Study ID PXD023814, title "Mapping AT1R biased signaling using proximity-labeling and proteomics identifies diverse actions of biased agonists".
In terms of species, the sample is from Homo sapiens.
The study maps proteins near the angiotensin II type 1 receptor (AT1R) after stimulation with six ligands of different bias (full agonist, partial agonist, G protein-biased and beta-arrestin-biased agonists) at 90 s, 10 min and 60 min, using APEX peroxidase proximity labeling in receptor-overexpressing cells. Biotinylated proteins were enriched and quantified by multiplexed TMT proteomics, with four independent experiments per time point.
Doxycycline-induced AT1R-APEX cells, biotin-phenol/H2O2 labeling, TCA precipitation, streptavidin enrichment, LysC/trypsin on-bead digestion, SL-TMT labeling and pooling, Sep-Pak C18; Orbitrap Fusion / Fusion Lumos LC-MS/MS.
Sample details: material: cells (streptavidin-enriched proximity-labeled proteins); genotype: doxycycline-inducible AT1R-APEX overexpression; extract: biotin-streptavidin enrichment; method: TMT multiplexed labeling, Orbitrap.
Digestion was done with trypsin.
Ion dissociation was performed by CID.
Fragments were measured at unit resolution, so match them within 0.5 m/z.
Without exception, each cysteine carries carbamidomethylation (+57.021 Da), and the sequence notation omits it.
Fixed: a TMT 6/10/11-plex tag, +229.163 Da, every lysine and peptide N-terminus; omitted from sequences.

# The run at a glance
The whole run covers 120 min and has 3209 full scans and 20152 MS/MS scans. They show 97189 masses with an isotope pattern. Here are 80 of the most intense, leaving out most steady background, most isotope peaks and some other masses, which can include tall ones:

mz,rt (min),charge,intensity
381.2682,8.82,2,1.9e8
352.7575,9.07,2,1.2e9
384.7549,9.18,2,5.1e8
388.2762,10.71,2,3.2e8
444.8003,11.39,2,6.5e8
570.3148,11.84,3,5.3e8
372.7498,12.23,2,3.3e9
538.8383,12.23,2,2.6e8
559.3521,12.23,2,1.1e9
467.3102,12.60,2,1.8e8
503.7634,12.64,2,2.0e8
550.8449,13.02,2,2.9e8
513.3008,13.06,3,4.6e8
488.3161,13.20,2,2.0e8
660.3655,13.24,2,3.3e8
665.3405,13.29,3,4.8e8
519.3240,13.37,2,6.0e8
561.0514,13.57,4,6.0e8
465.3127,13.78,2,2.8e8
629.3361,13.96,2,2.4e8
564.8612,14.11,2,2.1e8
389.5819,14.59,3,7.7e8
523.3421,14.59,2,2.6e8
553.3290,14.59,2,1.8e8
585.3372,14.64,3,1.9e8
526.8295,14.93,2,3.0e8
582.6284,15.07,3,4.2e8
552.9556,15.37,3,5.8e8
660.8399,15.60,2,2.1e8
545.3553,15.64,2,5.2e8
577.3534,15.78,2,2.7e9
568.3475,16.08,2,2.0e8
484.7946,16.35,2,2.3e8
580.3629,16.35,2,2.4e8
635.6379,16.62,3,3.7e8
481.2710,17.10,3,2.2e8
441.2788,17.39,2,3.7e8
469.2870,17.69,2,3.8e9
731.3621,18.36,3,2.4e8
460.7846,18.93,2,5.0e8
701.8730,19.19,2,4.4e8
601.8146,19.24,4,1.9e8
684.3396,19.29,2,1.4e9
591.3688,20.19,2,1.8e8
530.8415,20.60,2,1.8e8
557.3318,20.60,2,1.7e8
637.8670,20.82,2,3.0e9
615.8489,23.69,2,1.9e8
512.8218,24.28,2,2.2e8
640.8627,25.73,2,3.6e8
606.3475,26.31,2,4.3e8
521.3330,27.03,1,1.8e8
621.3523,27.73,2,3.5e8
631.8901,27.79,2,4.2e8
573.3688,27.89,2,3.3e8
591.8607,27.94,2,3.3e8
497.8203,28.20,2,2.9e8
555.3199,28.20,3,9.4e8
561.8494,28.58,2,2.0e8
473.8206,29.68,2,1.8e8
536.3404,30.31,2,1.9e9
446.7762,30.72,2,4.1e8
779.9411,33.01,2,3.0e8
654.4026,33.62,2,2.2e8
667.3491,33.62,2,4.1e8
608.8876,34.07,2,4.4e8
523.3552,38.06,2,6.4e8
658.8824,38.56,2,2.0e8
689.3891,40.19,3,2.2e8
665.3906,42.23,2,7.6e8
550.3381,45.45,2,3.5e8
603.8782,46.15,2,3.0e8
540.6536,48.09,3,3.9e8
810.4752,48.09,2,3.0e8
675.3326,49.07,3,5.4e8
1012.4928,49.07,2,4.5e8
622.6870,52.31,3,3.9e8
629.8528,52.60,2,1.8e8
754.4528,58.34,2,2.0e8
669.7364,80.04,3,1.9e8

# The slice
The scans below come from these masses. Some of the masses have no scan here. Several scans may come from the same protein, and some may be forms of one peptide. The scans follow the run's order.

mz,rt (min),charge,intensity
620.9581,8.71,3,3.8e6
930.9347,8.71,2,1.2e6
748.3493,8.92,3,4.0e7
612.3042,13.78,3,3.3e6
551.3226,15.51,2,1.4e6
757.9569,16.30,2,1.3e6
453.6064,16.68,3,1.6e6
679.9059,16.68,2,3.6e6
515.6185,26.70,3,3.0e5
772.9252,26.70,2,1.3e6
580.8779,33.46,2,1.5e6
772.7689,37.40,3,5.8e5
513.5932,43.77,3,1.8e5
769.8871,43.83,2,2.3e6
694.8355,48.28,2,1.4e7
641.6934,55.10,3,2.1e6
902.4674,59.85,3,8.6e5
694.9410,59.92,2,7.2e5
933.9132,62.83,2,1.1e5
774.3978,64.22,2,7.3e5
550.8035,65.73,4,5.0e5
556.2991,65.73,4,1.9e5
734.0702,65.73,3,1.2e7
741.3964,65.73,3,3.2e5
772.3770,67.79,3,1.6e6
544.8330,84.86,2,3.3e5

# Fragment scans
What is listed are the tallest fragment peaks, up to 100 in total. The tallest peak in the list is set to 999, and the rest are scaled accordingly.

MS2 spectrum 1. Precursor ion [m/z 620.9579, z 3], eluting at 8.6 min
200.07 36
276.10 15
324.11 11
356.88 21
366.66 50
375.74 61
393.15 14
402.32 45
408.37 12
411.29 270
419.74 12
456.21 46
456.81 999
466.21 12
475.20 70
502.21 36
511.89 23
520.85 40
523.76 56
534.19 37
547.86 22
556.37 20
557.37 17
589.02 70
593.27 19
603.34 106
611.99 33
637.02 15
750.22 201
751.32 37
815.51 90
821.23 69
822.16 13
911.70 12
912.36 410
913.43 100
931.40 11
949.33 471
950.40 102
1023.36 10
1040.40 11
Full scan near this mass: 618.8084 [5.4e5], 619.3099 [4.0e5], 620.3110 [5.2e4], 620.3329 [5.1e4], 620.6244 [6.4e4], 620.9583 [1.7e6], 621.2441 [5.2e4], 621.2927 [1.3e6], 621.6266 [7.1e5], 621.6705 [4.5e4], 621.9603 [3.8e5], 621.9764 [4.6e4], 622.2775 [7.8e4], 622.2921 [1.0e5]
Sequence: SGCSEAQPPESPETR
P(correct): 0.99
Peak labels: 456.81 y8++, 949.33 b7+, 912.36 y8+, 411.29 b6++, 750.22 b5+, 603.34 b4-H2O+, 950.40 b7+ 13C, 913.43 y8+ 13C, 815.51 y7+, 475.20 b7++, 821.23 b6+, 523.76 b8++, 520.85 y9++, 751.32 b5+ 13C, 534.19 b3+, 502.21 y4+, 511.89 y9-H2O++, 276.10 y2+, 822.16 b6+ 13C, 1040.40 y9+

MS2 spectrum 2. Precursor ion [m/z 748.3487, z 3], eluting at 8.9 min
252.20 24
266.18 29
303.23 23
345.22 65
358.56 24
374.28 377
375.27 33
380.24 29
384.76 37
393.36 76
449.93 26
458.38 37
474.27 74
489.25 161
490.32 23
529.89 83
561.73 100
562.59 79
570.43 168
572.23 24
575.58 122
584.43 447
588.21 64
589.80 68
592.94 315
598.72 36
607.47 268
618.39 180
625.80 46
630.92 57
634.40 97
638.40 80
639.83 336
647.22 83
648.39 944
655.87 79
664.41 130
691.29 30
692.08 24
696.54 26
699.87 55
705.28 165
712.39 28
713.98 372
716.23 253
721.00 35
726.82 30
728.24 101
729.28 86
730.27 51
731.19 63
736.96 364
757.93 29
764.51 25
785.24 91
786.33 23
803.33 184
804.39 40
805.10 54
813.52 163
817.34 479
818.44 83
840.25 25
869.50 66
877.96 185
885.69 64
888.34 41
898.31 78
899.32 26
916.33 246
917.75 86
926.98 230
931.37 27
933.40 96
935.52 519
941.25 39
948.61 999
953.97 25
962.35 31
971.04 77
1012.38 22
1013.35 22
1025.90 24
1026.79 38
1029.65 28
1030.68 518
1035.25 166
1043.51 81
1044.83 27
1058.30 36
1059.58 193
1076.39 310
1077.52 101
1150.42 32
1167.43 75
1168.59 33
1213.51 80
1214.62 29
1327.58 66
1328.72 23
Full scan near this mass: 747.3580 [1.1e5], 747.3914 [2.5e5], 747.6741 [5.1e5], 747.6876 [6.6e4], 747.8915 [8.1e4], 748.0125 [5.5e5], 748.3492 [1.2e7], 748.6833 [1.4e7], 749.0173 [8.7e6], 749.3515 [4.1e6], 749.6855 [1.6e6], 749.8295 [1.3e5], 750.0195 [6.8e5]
Sequence: DENQSINHQMAQEDAQR
P(correct): 0.99
Peak labels: 948.61 y8+, 648.39 b9++, 935.52 b14++, 1030.68 b7+, 817.34 y7+, 584.43 b8++, 374.28 y3+, 713.98 b10++, 1076.39 y9+, 607.47 y10++, 716.23 b4+, 916.33 b6+, 877.96 b13++, 803.33 b5+, 618.39 y5+, 1035.25 b16++, 705.28 b10-NH3++ or b10-H2O++, 813.52 b12++, 489.25 y4+, 664.41 y11++, 1077.52 y9+ 13C, 728.24 y6-H2O+, 785.24 b5-H2O+, 529.89 y9-H2O++, 818.44 y7+ 13C, 1213.51 y10+, 971.04 b15++, 1167.43 b8+, 474.27 b2+, 1327.58 y11+, 345.22 b1+, 588.21 b3+, 804.39 b5+ 13C, 721.00 y12++, 1168.59 b8+ 13C, 375.27 y3+ 13C, 1214.62 y10+ 13C, 764.51 y13++, 303.23 y2+, 490.32 y4+ 13C, 1328.72 y11+ 13C

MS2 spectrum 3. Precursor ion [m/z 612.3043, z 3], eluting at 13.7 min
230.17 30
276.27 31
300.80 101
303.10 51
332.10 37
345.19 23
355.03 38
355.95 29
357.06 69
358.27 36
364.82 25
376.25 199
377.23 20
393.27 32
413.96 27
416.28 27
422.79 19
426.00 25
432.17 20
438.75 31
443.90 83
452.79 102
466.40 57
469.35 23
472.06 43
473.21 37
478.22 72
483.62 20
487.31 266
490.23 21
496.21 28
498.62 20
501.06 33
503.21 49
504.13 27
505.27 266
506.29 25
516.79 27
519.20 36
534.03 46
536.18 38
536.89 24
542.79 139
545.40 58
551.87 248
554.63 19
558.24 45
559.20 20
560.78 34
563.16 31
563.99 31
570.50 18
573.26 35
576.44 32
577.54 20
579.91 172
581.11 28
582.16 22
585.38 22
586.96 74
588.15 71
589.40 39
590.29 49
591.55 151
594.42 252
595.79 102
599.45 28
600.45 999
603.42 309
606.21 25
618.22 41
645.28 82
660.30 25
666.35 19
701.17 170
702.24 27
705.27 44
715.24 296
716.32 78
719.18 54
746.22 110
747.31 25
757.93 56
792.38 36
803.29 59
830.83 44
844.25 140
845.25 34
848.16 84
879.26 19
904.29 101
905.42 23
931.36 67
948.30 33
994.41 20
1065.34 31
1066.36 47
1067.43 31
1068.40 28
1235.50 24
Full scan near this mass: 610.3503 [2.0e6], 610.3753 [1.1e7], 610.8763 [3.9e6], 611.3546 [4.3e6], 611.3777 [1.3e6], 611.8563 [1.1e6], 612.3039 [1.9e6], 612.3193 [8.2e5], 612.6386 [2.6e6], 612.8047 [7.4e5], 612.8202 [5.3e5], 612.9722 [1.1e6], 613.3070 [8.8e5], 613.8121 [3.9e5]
Sequence: VN[+0.9840]NSTGTSEDPSLQR
P(correct): 0.60
Other possibilities: VNN[+0.9840]STGTSEDPSLQR - 0.35
Peak labels under the best match: 600.45 y5+, 715.24 y6+, 487.31 b8-H2O++, 551.87 b9-H2O++, 701.17 b12-H2O++, 844.25 y7+, 746.22 b5+, 452.79 b7++, 595.79 y11++, 904.29 b7+, 300.80 y5++, 645.28 b4+, 716.32 y6+ 13C, 931.36 y8+, 803.29 b6+, 303.10 y2+, 503.21 y4+, 558.24 b3+, 845.25 y7+ 13C, 747.31 b5+ 13C, 1235.50 b10+, 905.42 b7+ 13C, 559.20 b3+ 13C

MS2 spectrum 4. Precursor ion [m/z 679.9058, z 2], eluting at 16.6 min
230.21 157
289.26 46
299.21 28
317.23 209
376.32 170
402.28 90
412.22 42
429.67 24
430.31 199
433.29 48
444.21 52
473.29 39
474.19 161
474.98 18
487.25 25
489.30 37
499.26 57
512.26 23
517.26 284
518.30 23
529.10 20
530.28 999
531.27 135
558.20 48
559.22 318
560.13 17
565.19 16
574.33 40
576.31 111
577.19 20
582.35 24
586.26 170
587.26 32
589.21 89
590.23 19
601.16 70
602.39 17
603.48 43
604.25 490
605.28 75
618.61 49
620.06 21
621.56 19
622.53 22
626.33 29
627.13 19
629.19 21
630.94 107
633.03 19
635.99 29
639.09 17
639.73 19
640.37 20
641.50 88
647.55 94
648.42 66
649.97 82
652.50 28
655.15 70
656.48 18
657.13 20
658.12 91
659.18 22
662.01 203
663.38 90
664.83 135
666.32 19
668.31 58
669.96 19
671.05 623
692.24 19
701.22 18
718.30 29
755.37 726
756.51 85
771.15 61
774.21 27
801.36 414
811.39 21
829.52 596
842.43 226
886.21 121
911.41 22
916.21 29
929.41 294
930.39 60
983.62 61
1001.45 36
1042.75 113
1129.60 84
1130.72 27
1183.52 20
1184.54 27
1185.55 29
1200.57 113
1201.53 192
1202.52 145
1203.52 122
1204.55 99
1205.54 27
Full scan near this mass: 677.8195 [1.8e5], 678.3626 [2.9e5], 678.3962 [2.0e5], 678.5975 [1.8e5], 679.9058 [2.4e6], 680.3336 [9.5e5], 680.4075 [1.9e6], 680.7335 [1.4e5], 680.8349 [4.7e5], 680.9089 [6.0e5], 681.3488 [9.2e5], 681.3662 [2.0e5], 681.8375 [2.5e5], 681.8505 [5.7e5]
Sequence: SISSPQPGK
P(correct): 0.99
Peak labels: 530.28 y3+, 755.37 y5+, 671.05 p-H2O++, 829.52 b6+, 604.25 b4+, 929.41 y7+, 517.26 b3+, 842.43 y6+, 317.23 b1+, 430.31 b2+, 586.26 b4-H2O+, 376.32 y1+, 531.27 y3+ 13C, 1042.75 y8+, 576.31 a4+, 658.12 y4+, 402.28 a2+, 756.51 y5+ 13C, 605.28 b4+ 13C, 983.62 b8+, 930.39 y7+ 13C, 499.26 b3-H2O+, 433.29 y2+, 289.26 a1+, 412.22 b2-H2O+, 489.30 a3+, 587.26 b4-H2O+ 13C, 518.30 b3+ 13C, 512.26 y3-H2O+, 911.41 y7-H2O+, 659.18 y4+ 13C, 811.39 b6-H2O+

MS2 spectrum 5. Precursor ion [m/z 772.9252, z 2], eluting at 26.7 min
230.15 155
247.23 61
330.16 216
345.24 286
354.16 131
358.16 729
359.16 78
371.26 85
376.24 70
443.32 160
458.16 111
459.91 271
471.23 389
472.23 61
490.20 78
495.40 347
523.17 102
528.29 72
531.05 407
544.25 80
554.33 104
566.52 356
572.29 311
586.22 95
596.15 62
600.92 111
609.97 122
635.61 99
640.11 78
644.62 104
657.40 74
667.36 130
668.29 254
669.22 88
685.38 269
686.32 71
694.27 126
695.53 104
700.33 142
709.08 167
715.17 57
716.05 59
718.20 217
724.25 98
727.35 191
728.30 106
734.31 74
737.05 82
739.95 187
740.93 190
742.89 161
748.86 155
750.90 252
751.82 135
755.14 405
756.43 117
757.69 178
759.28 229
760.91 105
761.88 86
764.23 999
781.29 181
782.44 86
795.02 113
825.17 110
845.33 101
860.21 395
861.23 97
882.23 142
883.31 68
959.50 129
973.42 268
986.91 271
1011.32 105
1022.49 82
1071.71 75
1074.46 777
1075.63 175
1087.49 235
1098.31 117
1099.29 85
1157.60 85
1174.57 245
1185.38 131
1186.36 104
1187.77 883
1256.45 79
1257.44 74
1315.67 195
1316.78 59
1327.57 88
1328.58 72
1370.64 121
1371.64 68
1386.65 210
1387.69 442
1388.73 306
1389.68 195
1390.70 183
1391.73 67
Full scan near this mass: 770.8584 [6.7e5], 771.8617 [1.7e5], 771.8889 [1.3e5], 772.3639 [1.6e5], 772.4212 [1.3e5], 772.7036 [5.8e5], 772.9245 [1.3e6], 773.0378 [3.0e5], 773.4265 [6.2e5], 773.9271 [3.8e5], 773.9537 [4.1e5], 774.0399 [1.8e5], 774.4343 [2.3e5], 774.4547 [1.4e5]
Sequence: QITICNQSPVR
P(correct): 0.99
Peak labels: 764.23 p-H2O++, 1187.77 y10+, 1074.46 y9+, 358.16 b1+, 860.21 y7+, 471.23 b2+, 572.29 b3+, 685.38 b4+, 973.42 y8+, 668.29 b4-NH3+, 1174.57 b8+, 1087.49 b7+, 330.16 a1+, 1075.63 y9+ 13C, 443.32 a2+, 700.33 y6+, 354.16 y3-NH3+, 667.36 b4-H2O+, 959.50 b6+, 1370.64 b10+, 458.16 y4+, 554.33 b3-H2O+, 845.33 b5+, 861.23 y7+ 13C, 586.22 y5+, 669.22 b4-NH3+ 13C, 371.26 y3+, 1157.60 b8-NH3+, 544.25 a3+, 359.16 b1+ 13C, 657.40 a4+, 686.32 b4+ 13C, 1371.64 b10+ 13C, 472.23 b2+ 13C

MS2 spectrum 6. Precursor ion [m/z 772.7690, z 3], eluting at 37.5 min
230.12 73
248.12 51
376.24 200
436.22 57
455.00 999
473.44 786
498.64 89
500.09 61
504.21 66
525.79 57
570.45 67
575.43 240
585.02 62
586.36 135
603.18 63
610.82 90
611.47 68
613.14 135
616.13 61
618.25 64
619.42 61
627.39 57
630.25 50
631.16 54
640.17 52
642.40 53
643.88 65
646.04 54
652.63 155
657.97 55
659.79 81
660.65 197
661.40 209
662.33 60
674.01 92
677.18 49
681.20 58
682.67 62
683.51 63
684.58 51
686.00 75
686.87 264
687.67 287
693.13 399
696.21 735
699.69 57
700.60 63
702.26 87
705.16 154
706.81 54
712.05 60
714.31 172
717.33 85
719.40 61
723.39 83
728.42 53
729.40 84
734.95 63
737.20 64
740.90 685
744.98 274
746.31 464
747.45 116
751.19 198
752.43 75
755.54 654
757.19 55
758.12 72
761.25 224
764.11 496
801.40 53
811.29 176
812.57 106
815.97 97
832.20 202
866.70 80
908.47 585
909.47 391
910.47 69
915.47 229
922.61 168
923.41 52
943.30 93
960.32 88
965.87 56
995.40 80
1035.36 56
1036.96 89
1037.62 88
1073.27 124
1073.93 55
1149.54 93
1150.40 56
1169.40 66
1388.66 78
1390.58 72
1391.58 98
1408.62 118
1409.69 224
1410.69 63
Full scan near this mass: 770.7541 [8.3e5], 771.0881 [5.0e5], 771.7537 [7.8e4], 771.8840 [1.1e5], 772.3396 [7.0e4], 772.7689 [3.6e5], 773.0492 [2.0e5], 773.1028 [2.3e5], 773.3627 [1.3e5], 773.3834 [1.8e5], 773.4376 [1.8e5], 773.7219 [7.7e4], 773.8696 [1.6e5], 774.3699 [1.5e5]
Sequence: HGGVCAPAAVATSPPGAIPK
P(correct): 0.99
Peak labels: 455.00 b7++ or y7++, 473.44 y2+, 908.47 y7+, 909.47 y7+ 13C, 575.43 b10++ or y10-H2O++, 661.40 b12++, 376.24 y1+, 811.29 b6+ or y6+, 714.31 y5+, 922.61 b18++, 705.16 y13++ or b13++, 586.36 y3+, 1408.62 b13+ or y13+, 1149.54 b10+, 610.82 b11++, 995.40 y8+, 525.79 b9++, 1150.40 b10+ 13C

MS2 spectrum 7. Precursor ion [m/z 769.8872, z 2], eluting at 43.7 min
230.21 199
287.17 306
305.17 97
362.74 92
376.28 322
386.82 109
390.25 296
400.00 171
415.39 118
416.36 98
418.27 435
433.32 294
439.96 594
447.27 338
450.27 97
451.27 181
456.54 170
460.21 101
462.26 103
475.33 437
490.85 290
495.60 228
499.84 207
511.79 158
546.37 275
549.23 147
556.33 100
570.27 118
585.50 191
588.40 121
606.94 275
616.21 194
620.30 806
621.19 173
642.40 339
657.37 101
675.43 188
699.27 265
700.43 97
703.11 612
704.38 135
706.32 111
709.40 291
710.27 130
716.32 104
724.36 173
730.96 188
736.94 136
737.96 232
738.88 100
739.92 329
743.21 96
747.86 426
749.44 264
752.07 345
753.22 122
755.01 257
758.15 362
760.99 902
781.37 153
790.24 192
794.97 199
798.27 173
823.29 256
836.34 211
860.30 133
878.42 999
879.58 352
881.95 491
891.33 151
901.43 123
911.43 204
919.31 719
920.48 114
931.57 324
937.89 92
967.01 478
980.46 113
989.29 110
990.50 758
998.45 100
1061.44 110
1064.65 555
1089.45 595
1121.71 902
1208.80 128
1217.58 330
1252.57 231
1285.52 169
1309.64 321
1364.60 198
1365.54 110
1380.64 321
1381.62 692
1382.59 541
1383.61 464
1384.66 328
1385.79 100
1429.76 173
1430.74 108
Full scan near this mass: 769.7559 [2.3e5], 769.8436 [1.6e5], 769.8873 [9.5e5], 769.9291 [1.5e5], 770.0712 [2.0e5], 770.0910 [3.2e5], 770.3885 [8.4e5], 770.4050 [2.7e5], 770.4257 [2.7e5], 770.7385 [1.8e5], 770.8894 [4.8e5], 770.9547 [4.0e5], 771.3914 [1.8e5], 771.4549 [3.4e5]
Sequence: GMGPMSEAVQFR
P(correct): 0.99
Peak labels: 1121.71 y10+, 760.99 p-H2O++, 620.30 y5+, 990.50 b8+, 919.31 b7+, 703.11 b5+, 1089.45 b9+, 1064.65 y9+, 475.33 b3+, 418.27 b2+, 447.27 a3+, 1217.58 b10+, 287.17 b1+, 390.25 a2+, 749.44 y6+, 1252.57 y11+, 836.34 y7+, 1364.60 b11+, 790.24 b6+, 675.43 a5+, 621.19 y5+ 13C, 549.23 y4+, 901.43 b7-H2O+, 920.48 b7+ 13C, 1365.54 b11+ 13C, 305.17 y2-NH3+, 450.27 y3+

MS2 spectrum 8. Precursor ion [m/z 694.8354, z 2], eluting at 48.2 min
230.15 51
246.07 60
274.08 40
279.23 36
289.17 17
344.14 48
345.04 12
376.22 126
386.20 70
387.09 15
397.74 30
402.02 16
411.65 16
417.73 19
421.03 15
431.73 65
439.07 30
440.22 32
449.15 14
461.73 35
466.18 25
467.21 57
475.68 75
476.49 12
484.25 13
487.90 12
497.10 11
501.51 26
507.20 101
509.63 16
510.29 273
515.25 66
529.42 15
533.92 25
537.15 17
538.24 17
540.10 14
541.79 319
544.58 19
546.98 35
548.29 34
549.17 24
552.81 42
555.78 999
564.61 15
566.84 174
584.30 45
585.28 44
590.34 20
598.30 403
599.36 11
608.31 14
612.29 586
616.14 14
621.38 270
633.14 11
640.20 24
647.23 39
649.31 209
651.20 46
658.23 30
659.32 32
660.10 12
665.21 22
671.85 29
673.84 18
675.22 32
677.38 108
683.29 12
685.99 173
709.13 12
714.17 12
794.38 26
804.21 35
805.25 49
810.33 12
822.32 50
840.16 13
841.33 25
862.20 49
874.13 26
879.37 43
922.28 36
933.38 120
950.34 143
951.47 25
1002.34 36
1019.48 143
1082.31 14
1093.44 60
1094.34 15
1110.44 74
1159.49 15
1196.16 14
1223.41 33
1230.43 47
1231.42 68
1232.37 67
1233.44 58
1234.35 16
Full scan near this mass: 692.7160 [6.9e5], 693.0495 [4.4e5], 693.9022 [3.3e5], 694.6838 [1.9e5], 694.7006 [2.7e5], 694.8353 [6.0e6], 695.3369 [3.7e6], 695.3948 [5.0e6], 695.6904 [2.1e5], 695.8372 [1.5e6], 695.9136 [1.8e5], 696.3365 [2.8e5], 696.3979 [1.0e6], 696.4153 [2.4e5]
Sequence: RECFGACLF
P(correct): 0.99
Peak labels: 555.78 b7++, 612.29 b8++, 510.29 y4+, 685.99 p-H2O++, 950.34 b6+, 933.38 b6-NH3+, 1110.44 b7+, 386.20 b1+, 515.25 b2+, 1093.44 b7-NH3+, 822.32 b4+, 805.25 b4-NH3+, 879.37 b5+, 647.23 a3+, 279.23 y2+, 675.22 b3+, 658.23 b3-NH3+, 439.07 y3+, 794.38 a4+, 951.47 b6+ 13C, 1094.34 b7-NH3+ 13C, 387.09 b1+ 13C

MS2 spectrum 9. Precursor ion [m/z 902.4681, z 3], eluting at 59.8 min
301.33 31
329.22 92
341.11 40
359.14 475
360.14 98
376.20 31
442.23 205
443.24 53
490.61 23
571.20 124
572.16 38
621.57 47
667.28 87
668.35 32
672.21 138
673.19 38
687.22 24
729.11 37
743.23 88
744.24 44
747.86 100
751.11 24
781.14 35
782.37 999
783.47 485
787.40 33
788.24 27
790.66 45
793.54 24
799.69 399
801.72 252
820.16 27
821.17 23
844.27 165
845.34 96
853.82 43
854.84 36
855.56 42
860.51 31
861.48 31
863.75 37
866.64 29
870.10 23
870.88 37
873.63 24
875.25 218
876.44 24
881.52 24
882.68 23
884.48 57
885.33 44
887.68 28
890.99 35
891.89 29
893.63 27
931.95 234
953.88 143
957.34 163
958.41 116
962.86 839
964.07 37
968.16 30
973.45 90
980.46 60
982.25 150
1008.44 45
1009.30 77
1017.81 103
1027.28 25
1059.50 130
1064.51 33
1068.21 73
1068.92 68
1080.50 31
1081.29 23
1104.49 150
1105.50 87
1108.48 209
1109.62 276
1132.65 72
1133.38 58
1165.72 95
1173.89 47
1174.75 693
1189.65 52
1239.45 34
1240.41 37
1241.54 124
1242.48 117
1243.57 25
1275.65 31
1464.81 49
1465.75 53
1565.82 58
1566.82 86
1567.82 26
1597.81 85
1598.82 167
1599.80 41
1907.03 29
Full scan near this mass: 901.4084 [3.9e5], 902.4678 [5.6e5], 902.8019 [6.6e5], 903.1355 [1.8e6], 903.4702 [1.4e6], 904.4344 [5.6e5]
Sequence: VLPQDPTQPCVHFLTATPDPSR
P(correct): 0.99
Peak labels: 782.37 b5+, 962.86 y17++, 783.47 b5+ 13C, 359.14 y3+, 799.69 y14++, 801.72 b12++, 931.95 b14++, 875.25 b13++, 1108.48 b8+, 442.23 b2+, 844.27 y8+, 957.34 y9+, 982.25 b15++, 1104.49 y10+, 953.88 y17-NH3++ or y17-H2O++, 672.21 y6+, 1059.50 b17-NH3++ or b17-H2O++, 571.20 y5+, 1241.54 y11+, 1242.48 y11+ 13C, 958.41 y9+ 13C, 1017.81 b16++, 360.14 y3+ 13C, 845.34 y8+ 13C, 329.22 b1+, 973.45 b15-NH3++ or b15-H2O++, 743.23 y7+, 1105.50 y10+ 13C, 667.28 b4+, 1597.81 y14+, 1068.21 b17++, 1132.65 y20++, 980.46 b7+, 443.24 b2+ 13C, 1465.75 b11+ 13C, 1464.81 b11+, 744.24 y7+ 13C, 341.11 y3-H2O+, 673.19 y6+ 13C, 572.16 y5+ 13C, 668.35 b4+ 13C, 861.48 b6-H2O+, 1080.50 a8+

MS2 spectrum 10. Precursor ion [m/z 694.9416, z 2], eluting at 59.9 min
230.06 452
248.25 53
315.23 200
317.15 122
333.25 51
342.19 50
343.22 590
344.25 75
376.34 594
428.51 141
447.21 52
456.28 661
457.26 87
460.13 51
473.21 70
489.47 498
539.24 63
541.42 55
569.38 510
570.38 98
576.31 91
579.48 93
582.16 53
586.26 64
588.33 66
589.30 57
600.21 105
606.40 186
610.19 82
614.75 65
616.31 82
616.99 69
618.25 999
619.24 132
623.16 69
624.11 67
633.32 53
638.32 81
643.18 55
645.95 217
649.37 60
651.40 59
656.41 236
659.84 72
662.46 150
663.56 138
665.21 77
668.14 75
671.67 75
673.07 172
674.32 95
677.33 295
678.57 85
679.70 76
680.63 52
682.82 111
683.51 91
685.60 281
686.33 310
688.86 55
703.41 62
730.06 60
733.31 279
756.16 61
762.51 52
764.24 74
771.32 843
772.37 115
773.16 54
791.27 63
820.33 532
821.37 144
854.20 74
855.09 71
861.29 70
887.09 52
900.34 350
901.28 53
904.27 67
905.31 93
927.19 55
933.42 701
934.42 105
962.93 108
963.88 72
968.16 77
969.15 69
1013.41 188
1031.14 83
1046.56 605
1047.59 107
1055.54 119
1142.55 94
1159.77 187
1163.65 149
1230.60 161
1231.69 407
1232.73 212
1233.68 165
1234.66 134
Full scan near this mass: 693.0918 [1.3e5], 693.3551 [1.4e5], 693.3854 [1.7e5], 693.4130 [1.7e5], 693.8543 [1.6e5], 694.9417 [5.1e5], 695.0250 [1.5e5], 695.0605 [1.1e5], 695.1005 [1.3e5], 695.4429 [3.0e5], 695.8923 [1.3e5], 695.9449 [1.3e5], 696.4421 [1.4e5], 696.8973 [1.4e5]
Sequence: LILSDELK
P(correct): 0.99
Peak labels: 618.25 y3+, 771.32 b5+, 933.42 y6+, 456.28 b2+, 1046.56 y7+, 376.34 y1+, 343.22 b1+, 820.33 y5+, 569.38 b3+, 489.47 y2+, 900.34 b6+, 686.33 p-H2O++, 733.31 y4+, 656.41 b4+, 315.23 a1+, 1013.41 b7+, 821.37 y5+ 13C, 619.24 y3+ 13C, 772.37 b5+ 13C, 1047.59 y7+ 13C, 600.21 y3-H2O+, 934.42 y6+ 13C, 570.38 b3+ 13C, 457.26 b2+ 13C, 638.32 b4-H2O+, 541.42 a3+, 901.28 b6+ 13C

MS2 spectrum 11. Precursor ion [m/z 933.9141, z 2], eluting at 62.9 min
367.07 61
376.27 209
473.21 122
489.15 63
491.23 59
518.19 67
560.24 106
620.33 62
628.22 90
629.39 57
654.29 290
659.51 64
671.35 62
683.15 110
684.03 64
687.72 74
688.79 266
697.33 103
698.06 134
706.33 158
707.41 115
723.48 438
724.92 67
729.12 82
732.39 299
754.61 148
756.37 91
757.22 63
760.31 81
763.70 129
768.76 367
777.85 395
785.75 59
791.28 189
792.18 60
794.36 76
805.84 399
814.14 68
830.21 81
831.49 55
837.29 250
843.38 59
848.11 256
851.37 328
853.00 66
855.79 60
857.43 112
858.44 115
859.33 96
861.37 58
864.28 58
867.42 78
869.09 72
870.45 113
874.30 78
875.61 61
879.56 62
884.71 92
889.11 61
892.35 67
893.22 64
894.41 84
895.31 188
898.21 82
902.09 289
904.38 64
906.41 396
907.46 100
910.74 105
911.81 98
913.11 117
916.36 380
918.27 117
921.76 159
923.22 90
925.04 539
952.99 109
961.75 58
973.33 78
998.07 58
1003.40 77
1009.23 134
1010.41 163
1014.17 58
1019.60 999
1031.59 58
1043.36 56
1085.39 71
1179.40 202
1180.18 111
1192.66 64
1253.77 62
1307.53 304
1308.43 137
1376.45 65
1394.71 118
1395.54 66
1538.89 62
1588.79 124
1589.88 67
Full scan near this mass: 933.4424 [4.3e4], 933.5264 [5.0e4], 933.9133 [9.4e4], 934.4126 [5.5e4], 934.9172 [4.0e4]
Sequence: HFNYDICQSCFF
P(correct): 0.99
Peak labels: 1019.60 b6+, 925.04 p-H2O++, 906.41 b5+, 777.85 b10++, 851.37 b11++, 1307.53 b8+, 654.29 b8++, 848.11 y6+, 1179.40 b7+, 791.28 b4+, 1308.43 b8+ 13C, 473.21 y3+, 1394.71 b9+, 560.24 y4+, 907.46 b5+ 13C, 628.22 b3+, 830.21 y6-H2O+, 1395.54 b9+ 13C, 1376.45 b9-H2O+, 367.07 b1+, 792.18 b4+ 13C

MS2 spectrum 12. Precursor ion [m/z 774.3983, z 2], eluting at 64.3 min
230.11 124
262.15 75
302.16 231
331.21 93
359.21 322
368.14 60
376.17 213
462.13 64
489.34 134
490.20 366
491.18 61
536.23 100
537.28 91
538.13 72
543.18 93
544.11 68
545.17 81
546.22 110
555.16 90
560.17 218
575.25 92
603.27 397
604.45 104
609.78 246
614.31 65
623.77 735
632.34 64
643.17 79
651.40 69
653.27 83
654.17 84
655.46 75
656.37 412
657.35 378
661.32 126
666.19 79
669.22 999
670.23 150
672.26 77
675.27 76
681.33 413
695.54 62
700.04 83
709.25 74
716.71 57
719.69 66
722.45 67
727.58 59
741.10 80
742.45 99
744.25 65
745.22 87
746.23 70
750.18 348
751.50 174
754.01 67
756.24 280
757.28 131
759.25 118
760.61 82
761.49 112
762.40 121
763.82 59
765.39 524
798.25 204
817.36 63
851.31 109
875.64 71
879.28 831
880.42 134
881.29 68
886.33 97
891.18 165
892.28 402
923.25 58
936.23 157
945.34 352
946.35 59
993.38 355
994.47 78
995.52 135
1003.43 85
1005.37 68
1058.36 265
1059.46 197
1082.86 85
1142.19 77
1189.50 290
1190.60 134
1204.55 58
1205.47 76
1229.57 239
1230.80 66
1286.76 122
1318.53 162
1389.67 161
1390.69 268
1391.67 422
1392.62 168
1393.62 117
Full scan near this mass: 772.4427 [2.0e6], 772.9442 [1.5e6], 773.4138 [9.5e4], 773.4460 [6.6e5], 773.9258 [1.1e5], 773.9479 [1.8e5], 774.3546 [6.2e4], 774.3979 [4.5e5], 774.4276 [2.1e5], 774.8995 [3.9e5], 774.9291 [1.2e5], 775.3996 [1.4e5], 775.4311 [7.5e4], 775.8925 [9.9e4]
Sequence: EMLFEGGPRPW
P(correct): 0.99
Peak labels: 669.22 y6+, 879.28 b5+, 623.77 b9++, 765.39 p-H2O++, 603.27 b3+, 490.20 b2+, 993.38 b7+, 945.34 y8+, 750.18 b4+, 359.21 b1+, 1189.50 y10+, 1058.36 y9+, 1229.57 b9-NH3+, 302.16 y2+, 798.25 y7+, 1059.46 y9+ 13C, 936.23 b6+, 670.23 y6+ 13C, 880.42 b5+ 13C, 1190.60 y10+ 13C, 851.31 a5+, 604.45 b3+ 13C, 331.21 a1+, 575.25 a3+, 555.16 y4+, 994.47 b7+ 13C, 672.26 b10++, 722.45 a4+, 462.13 a2+, 491.18 b2+ 13C, 946.35 y8+ 13C

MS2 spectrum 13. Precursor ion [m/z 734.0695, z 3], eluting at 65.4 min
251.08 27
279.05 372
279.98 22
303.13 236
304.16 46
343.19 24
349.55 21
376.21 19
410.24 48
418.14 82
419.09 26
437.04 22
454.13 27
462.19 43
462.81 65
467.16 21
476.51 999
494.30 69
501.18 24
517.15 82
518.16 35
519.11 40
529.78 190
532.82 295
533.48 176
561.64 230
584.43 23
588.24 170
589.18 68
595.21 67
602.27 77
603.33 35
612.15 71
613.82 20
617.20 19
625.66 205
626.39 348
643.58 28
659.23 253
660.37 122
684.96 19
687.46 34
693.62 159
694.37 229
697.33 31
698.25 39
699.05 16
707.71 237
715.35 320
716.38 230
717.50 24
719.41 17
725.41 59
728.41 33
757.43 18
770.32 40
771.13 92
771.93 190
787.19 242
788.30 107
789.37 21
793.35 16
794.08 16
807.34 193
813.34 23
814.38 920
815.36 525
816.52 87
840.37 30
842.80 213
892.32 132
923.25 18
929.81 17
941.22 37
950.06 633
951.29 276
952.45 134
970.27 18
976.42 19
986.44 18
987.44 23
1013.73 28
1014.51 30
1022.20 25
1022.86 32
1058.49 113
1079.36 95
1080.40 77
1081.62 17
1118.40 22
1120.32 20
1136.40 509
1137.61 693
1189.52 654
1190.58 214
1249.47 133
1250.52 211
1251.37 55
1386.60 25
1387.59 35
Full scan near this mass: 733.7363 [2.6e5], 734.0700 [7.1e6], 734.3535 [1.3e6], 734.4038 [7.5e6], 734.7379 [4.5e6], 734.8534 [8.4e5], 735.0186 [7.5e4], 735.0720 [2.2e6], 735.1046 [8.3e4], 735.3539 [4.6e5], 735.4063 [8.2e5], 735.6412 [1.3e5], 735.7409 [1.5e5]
Sequence: LASTLVHLGEYQAAVDGAR
P(correct): 0.99
Peak labels: 476.51 b7++, 814.38 b6+, 815.36 b6+ 13C, 1136.40 y11+, 715.35 b5+, 532.82 b8++, 659.23 y7+, 787.19 y8+, 707.71 b11++, 303.13 y3+, 842.80 b14++, 1250.52 b10+, 625.66 b10++ or y12++, 807.34 b13++, 588.24 y6+, 693.62 y13++, 1249.47 y12+, 892.32 b15++, 660.37 y7+ 13C, 788.30 y8+ 13C, 1079.36 y10+, 771.13 b12++, 517.15 y5+, 418.14 y4+, 602.27 b4+, 1080.40 y10+ 13C, 589.18 y6+ 13C, 1251.37 b10+ 13C, 770.32 y8-NH3+, 518.16 y5+ 13C, 603.33 b4+ 13C, 697.33 b5-H2O+, 419.09 y4+ 13C, 1386.60 y13+, 501.18 b3+, 343.19 b1+, 1118.40 y11-H2O+

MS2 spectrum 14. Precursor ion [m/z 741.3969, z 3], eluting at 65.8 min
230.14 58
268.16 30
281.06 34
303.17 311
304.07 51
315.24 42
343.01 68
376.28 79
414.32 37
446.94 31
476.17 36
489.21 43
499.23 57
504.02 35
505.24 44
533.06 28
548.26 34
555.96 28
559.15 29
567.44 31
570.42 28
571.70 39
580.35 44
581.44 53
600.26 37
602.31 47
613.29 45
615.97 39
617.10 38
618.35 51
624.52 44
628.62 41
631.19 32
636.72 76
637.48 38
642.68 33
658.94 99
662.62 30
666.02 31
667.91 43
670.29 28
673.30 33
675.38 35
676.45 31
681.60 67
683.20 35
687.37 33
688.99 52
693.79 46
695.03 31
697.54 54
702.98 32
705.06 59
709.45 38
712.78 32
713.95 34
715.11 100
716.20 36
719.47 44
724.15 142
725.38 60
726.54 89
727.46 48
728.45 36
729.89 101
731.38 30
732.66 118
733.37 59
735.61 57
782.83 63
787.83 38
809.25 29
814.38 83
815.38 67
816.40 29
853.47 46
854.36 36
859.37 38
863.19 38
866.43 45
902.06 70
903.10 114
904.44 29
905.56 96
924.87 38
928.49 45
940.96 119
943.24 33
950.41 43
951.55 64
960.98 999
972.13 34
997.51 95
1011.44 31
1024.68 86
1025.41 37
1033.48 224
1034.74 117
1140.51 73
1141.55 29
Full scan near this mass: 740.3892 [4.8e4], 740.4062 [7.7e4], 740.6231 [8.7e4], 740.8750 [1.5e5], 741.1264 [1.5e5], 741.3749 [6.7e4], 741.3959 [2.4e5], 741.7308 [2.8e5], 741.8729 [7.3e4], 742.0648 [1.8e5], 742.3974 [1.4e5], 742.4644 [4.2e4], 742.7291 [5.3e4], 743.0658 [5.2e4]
Compared with scan 13, this peptide measures about 21.98 Da heavier. The peaks in common include scan 13's b1+, b4+, b5+, b6+, y3+ and y7+. Moved by the same mass, divided by the ion's charge: scan 13's b15++ to 903.10.
Sequence: LASTLVHLGEYQAAVDGAR with a sodium ion in place of a proton (+21.982 Da); the site is not settled
P(correct): 0.90
Peak labels: 960.98 b16++, 303.17 y3+, 940.96 y18++, 903.10 b15++, 715.11 b5+, 658.94 y7+, 1024.68 b18++, 814.38 b6+, 343.01 b1+, 602.31 b4+, 950.41 y9+, 716.20 b5+ 13C

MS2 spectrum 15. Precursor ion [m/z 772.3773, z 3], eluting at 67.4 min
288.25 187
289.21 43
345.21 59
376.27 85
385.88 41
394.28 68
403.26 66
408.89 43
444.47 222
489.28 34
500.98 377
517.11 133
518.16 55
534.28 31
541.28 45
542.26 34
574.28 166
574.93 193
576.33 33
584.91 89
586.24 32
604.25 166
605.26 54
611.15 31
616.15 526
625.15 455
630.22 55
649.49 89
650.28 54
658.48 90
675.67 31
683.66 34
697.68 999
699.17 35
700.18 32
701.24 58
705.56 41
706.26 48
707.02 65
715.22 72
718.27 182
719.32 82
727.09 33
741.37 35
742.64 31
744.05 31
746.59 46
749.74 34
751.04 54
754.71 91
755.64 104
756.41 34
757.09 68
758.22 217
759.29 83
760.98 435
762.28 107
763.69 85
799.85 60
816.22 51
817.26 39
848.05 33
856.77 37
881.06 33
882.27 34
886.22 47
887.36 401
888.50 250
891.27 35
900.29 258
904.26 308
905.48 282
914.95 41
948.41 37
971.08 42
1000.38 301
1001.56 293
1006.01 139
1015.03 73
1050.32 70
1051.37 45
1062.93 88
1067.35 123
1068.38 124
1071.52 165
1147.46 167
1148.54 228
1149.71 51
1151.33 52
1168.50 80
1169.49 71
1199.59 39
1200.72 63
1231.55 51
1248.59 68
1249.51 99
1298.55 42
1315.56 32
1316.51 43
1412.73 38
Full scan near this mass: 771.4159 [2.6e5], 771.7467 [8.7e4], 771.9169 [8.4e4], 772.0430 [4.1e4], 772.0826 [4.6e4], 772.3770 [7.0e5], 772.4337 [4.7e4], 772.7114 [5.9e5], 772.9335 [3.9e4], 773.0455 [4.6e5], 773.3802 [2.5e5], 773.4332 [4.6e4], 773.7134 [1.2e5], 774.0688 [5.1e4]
Sequence: SPTDWALFTYEGNSNDIR
P(correct): 0.99
Peak labels: 625.15 b9++, 887.36 b6+, 904.26 y8+, 1000.38 b7+, 900.29 b14++, 888.50 b6+ 13C, 758.22 y7-NH3+, 288.25 y2+, 718.27 y6+, 1147.46 b8+, 574.28 b8++, 604.25 y5+, 517.11 y4+, 1067.35 y9+, 762.28 b11-H2O++ or b11-NH3++, 658.48 y11++, 584.91 y10++, 759.29 y7-NH3+ 13C, 719.32 y6+ 13C, 1168.50 y10+, 1169.49 y10+ 13C, 1248.59 b9+, 403.26 y3+, 701.24 y6-NH3+, 518.16 y4+ 13C, 630.22 b4+, 605.26 y5+ 13C, 816.22 b5+, 1315.56 y11+, 586.24 y5-H2O+, 534.28 y9++

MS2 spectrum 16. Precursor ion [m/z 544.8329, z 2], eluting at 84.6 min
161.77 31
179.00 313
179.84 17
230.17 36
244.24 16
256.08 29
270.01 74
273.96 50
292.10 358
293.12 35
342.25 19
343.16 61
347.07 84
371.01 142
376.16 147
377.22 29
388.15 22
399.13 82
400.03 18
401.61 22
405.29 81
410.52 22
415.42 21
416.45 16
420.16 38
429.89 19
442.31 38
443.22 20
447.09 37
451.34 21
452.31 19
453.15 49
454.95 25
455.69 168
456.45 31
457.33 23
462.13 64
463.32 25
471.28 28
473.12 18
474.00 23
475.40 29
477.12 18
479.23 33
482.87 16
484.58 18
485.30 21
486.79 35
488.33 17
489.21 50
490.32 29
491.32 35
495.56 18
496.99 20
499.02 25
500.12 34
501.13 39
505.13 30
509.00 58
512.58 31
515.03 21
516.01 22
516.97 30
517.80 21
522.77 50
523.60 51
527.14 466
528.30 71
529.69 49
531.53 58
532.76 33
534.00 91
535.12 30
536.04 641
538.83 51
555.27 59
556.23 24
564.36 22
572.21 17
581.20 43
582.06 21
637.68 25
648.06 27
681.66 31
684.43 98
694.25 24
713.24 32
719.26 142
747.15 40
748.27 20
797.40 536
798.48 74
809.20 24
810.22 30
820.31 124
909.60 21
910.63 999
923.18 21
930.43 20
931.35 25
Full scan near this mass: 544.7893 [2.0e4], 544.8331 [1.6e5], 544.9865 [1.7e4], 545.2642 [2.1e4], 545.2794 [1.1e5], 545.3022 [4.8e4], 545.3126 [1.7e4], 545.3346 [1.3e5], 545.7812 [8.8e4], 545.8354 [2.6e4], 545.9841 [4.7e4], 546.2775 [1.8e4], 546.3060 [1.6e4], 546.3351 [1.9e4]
Sequence: VLIEILC
P(correct): 0.95
Peak labels: 910.63 b6+, 536.04 p-H2O++, 797.40 b5+, 527.14 a3+, 292.10 y2+, 179.00 y1+, 684.43 b4+, 534.00 y4+, 405.29 y3+, 798.48 b5+ 13C, 555.27 b3+, 442.31 b2+, 535.12 y4+ 13C, 556.23 b3+ 13C

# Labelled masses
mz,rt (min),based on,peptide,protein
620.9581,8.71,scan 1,SGCSEAQPPESPETR,TACC3
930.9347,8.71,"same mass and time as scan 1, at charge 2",SGCSEAQPPESPETR,TACC3
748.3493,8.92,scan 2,DENQSINHQMAQEDAQR,ANXA7
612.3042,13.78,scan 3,VN[+0.9840]NSTGTSEDPSLQR (site uncertain),BAIAP2L1
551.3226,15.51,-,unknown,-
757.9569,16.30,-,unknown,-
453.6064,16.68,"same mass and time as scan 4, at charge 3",SISSPQPGK,DBNL
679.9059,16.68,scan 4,SISSPQPGK,DBNL
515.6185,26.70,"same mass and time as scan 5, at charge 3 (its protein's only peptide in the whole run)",QITICNQSPVR,CDH3 (rests on one peptide)
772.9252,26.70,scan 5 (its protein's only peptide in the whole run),QITICNQSPVR,CDH3 (rests on one peptide)
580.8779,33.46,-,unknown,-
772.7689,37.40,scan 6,HGGVCAPAAVATSPPGAIPK,TACC3
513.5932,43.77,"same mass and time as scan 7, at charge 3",GMGPMSEAVQFR,NEO1
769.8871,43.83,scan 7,GMGPMSEAVQFR,NEO1
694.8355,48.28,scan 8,RECFGACLF,CLTC
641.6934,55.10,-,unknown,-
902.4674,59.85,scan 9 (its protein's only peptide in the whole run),VLPQDPTQPCVHFLTATPDPSR,SCRN2 (rests on one peptide)
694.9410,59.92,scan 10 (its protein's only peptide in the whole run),LILSDELK,PI4KB (rests on one peptide)
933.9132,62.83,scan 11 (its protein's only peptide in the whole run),HFNYDICQSCFF,DMD (rests on one peptide)
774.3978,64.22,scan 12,EMLFEGGPRPW,NUP210
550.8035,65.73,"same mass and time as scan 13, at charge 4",LASTLVHLGEYQAAVDGAR,CLTC
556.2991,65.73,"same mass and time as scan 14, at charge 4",LASTLVHLGEYQAAVDGAR with a sodium ion in place of a proton (+21.982 Da); the site is not settled,CLTC
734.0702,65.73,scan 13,LASTLVHLGEYQAAVDGAR,CLTC
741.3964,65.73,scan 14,"LASTLVHLGEYQAAVDGAR, carrying a sodium ion in place of a proton (+21.982 Da) at an undetermined site",CLTC
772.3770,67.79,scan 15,SPTDWALFTYEGNSNDIR,DBNL
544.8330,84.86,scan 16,VLIEILC,ANXA7

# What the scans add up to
- Scans 1 and 6: 2 peptides of Transforming acidic coiled-coil-containing protein 3 (TACC3, Q9Y6A5). These scans cover residues 238-257 and 424-438 of its 838 residues.
- Scans 2 and 16: 2 peptides of Annexin A7 (ANXA7, P20073). These scans cover residues 279-285 and 332-348 of its 488 residues.
- Scans 4 and 15: 2 peptides of Drebrin-like protein (DBNL, Q9UJU6). These scans cover residues 24-41 and 272-280 of its 430 residues.
- Scans 8, 13 and 14: 2 peptides of Clathrin heavy chain 1 (CLTC, Q00610). These scans cover residues 1227-1245 and 1563-1571 of its 1675 residues.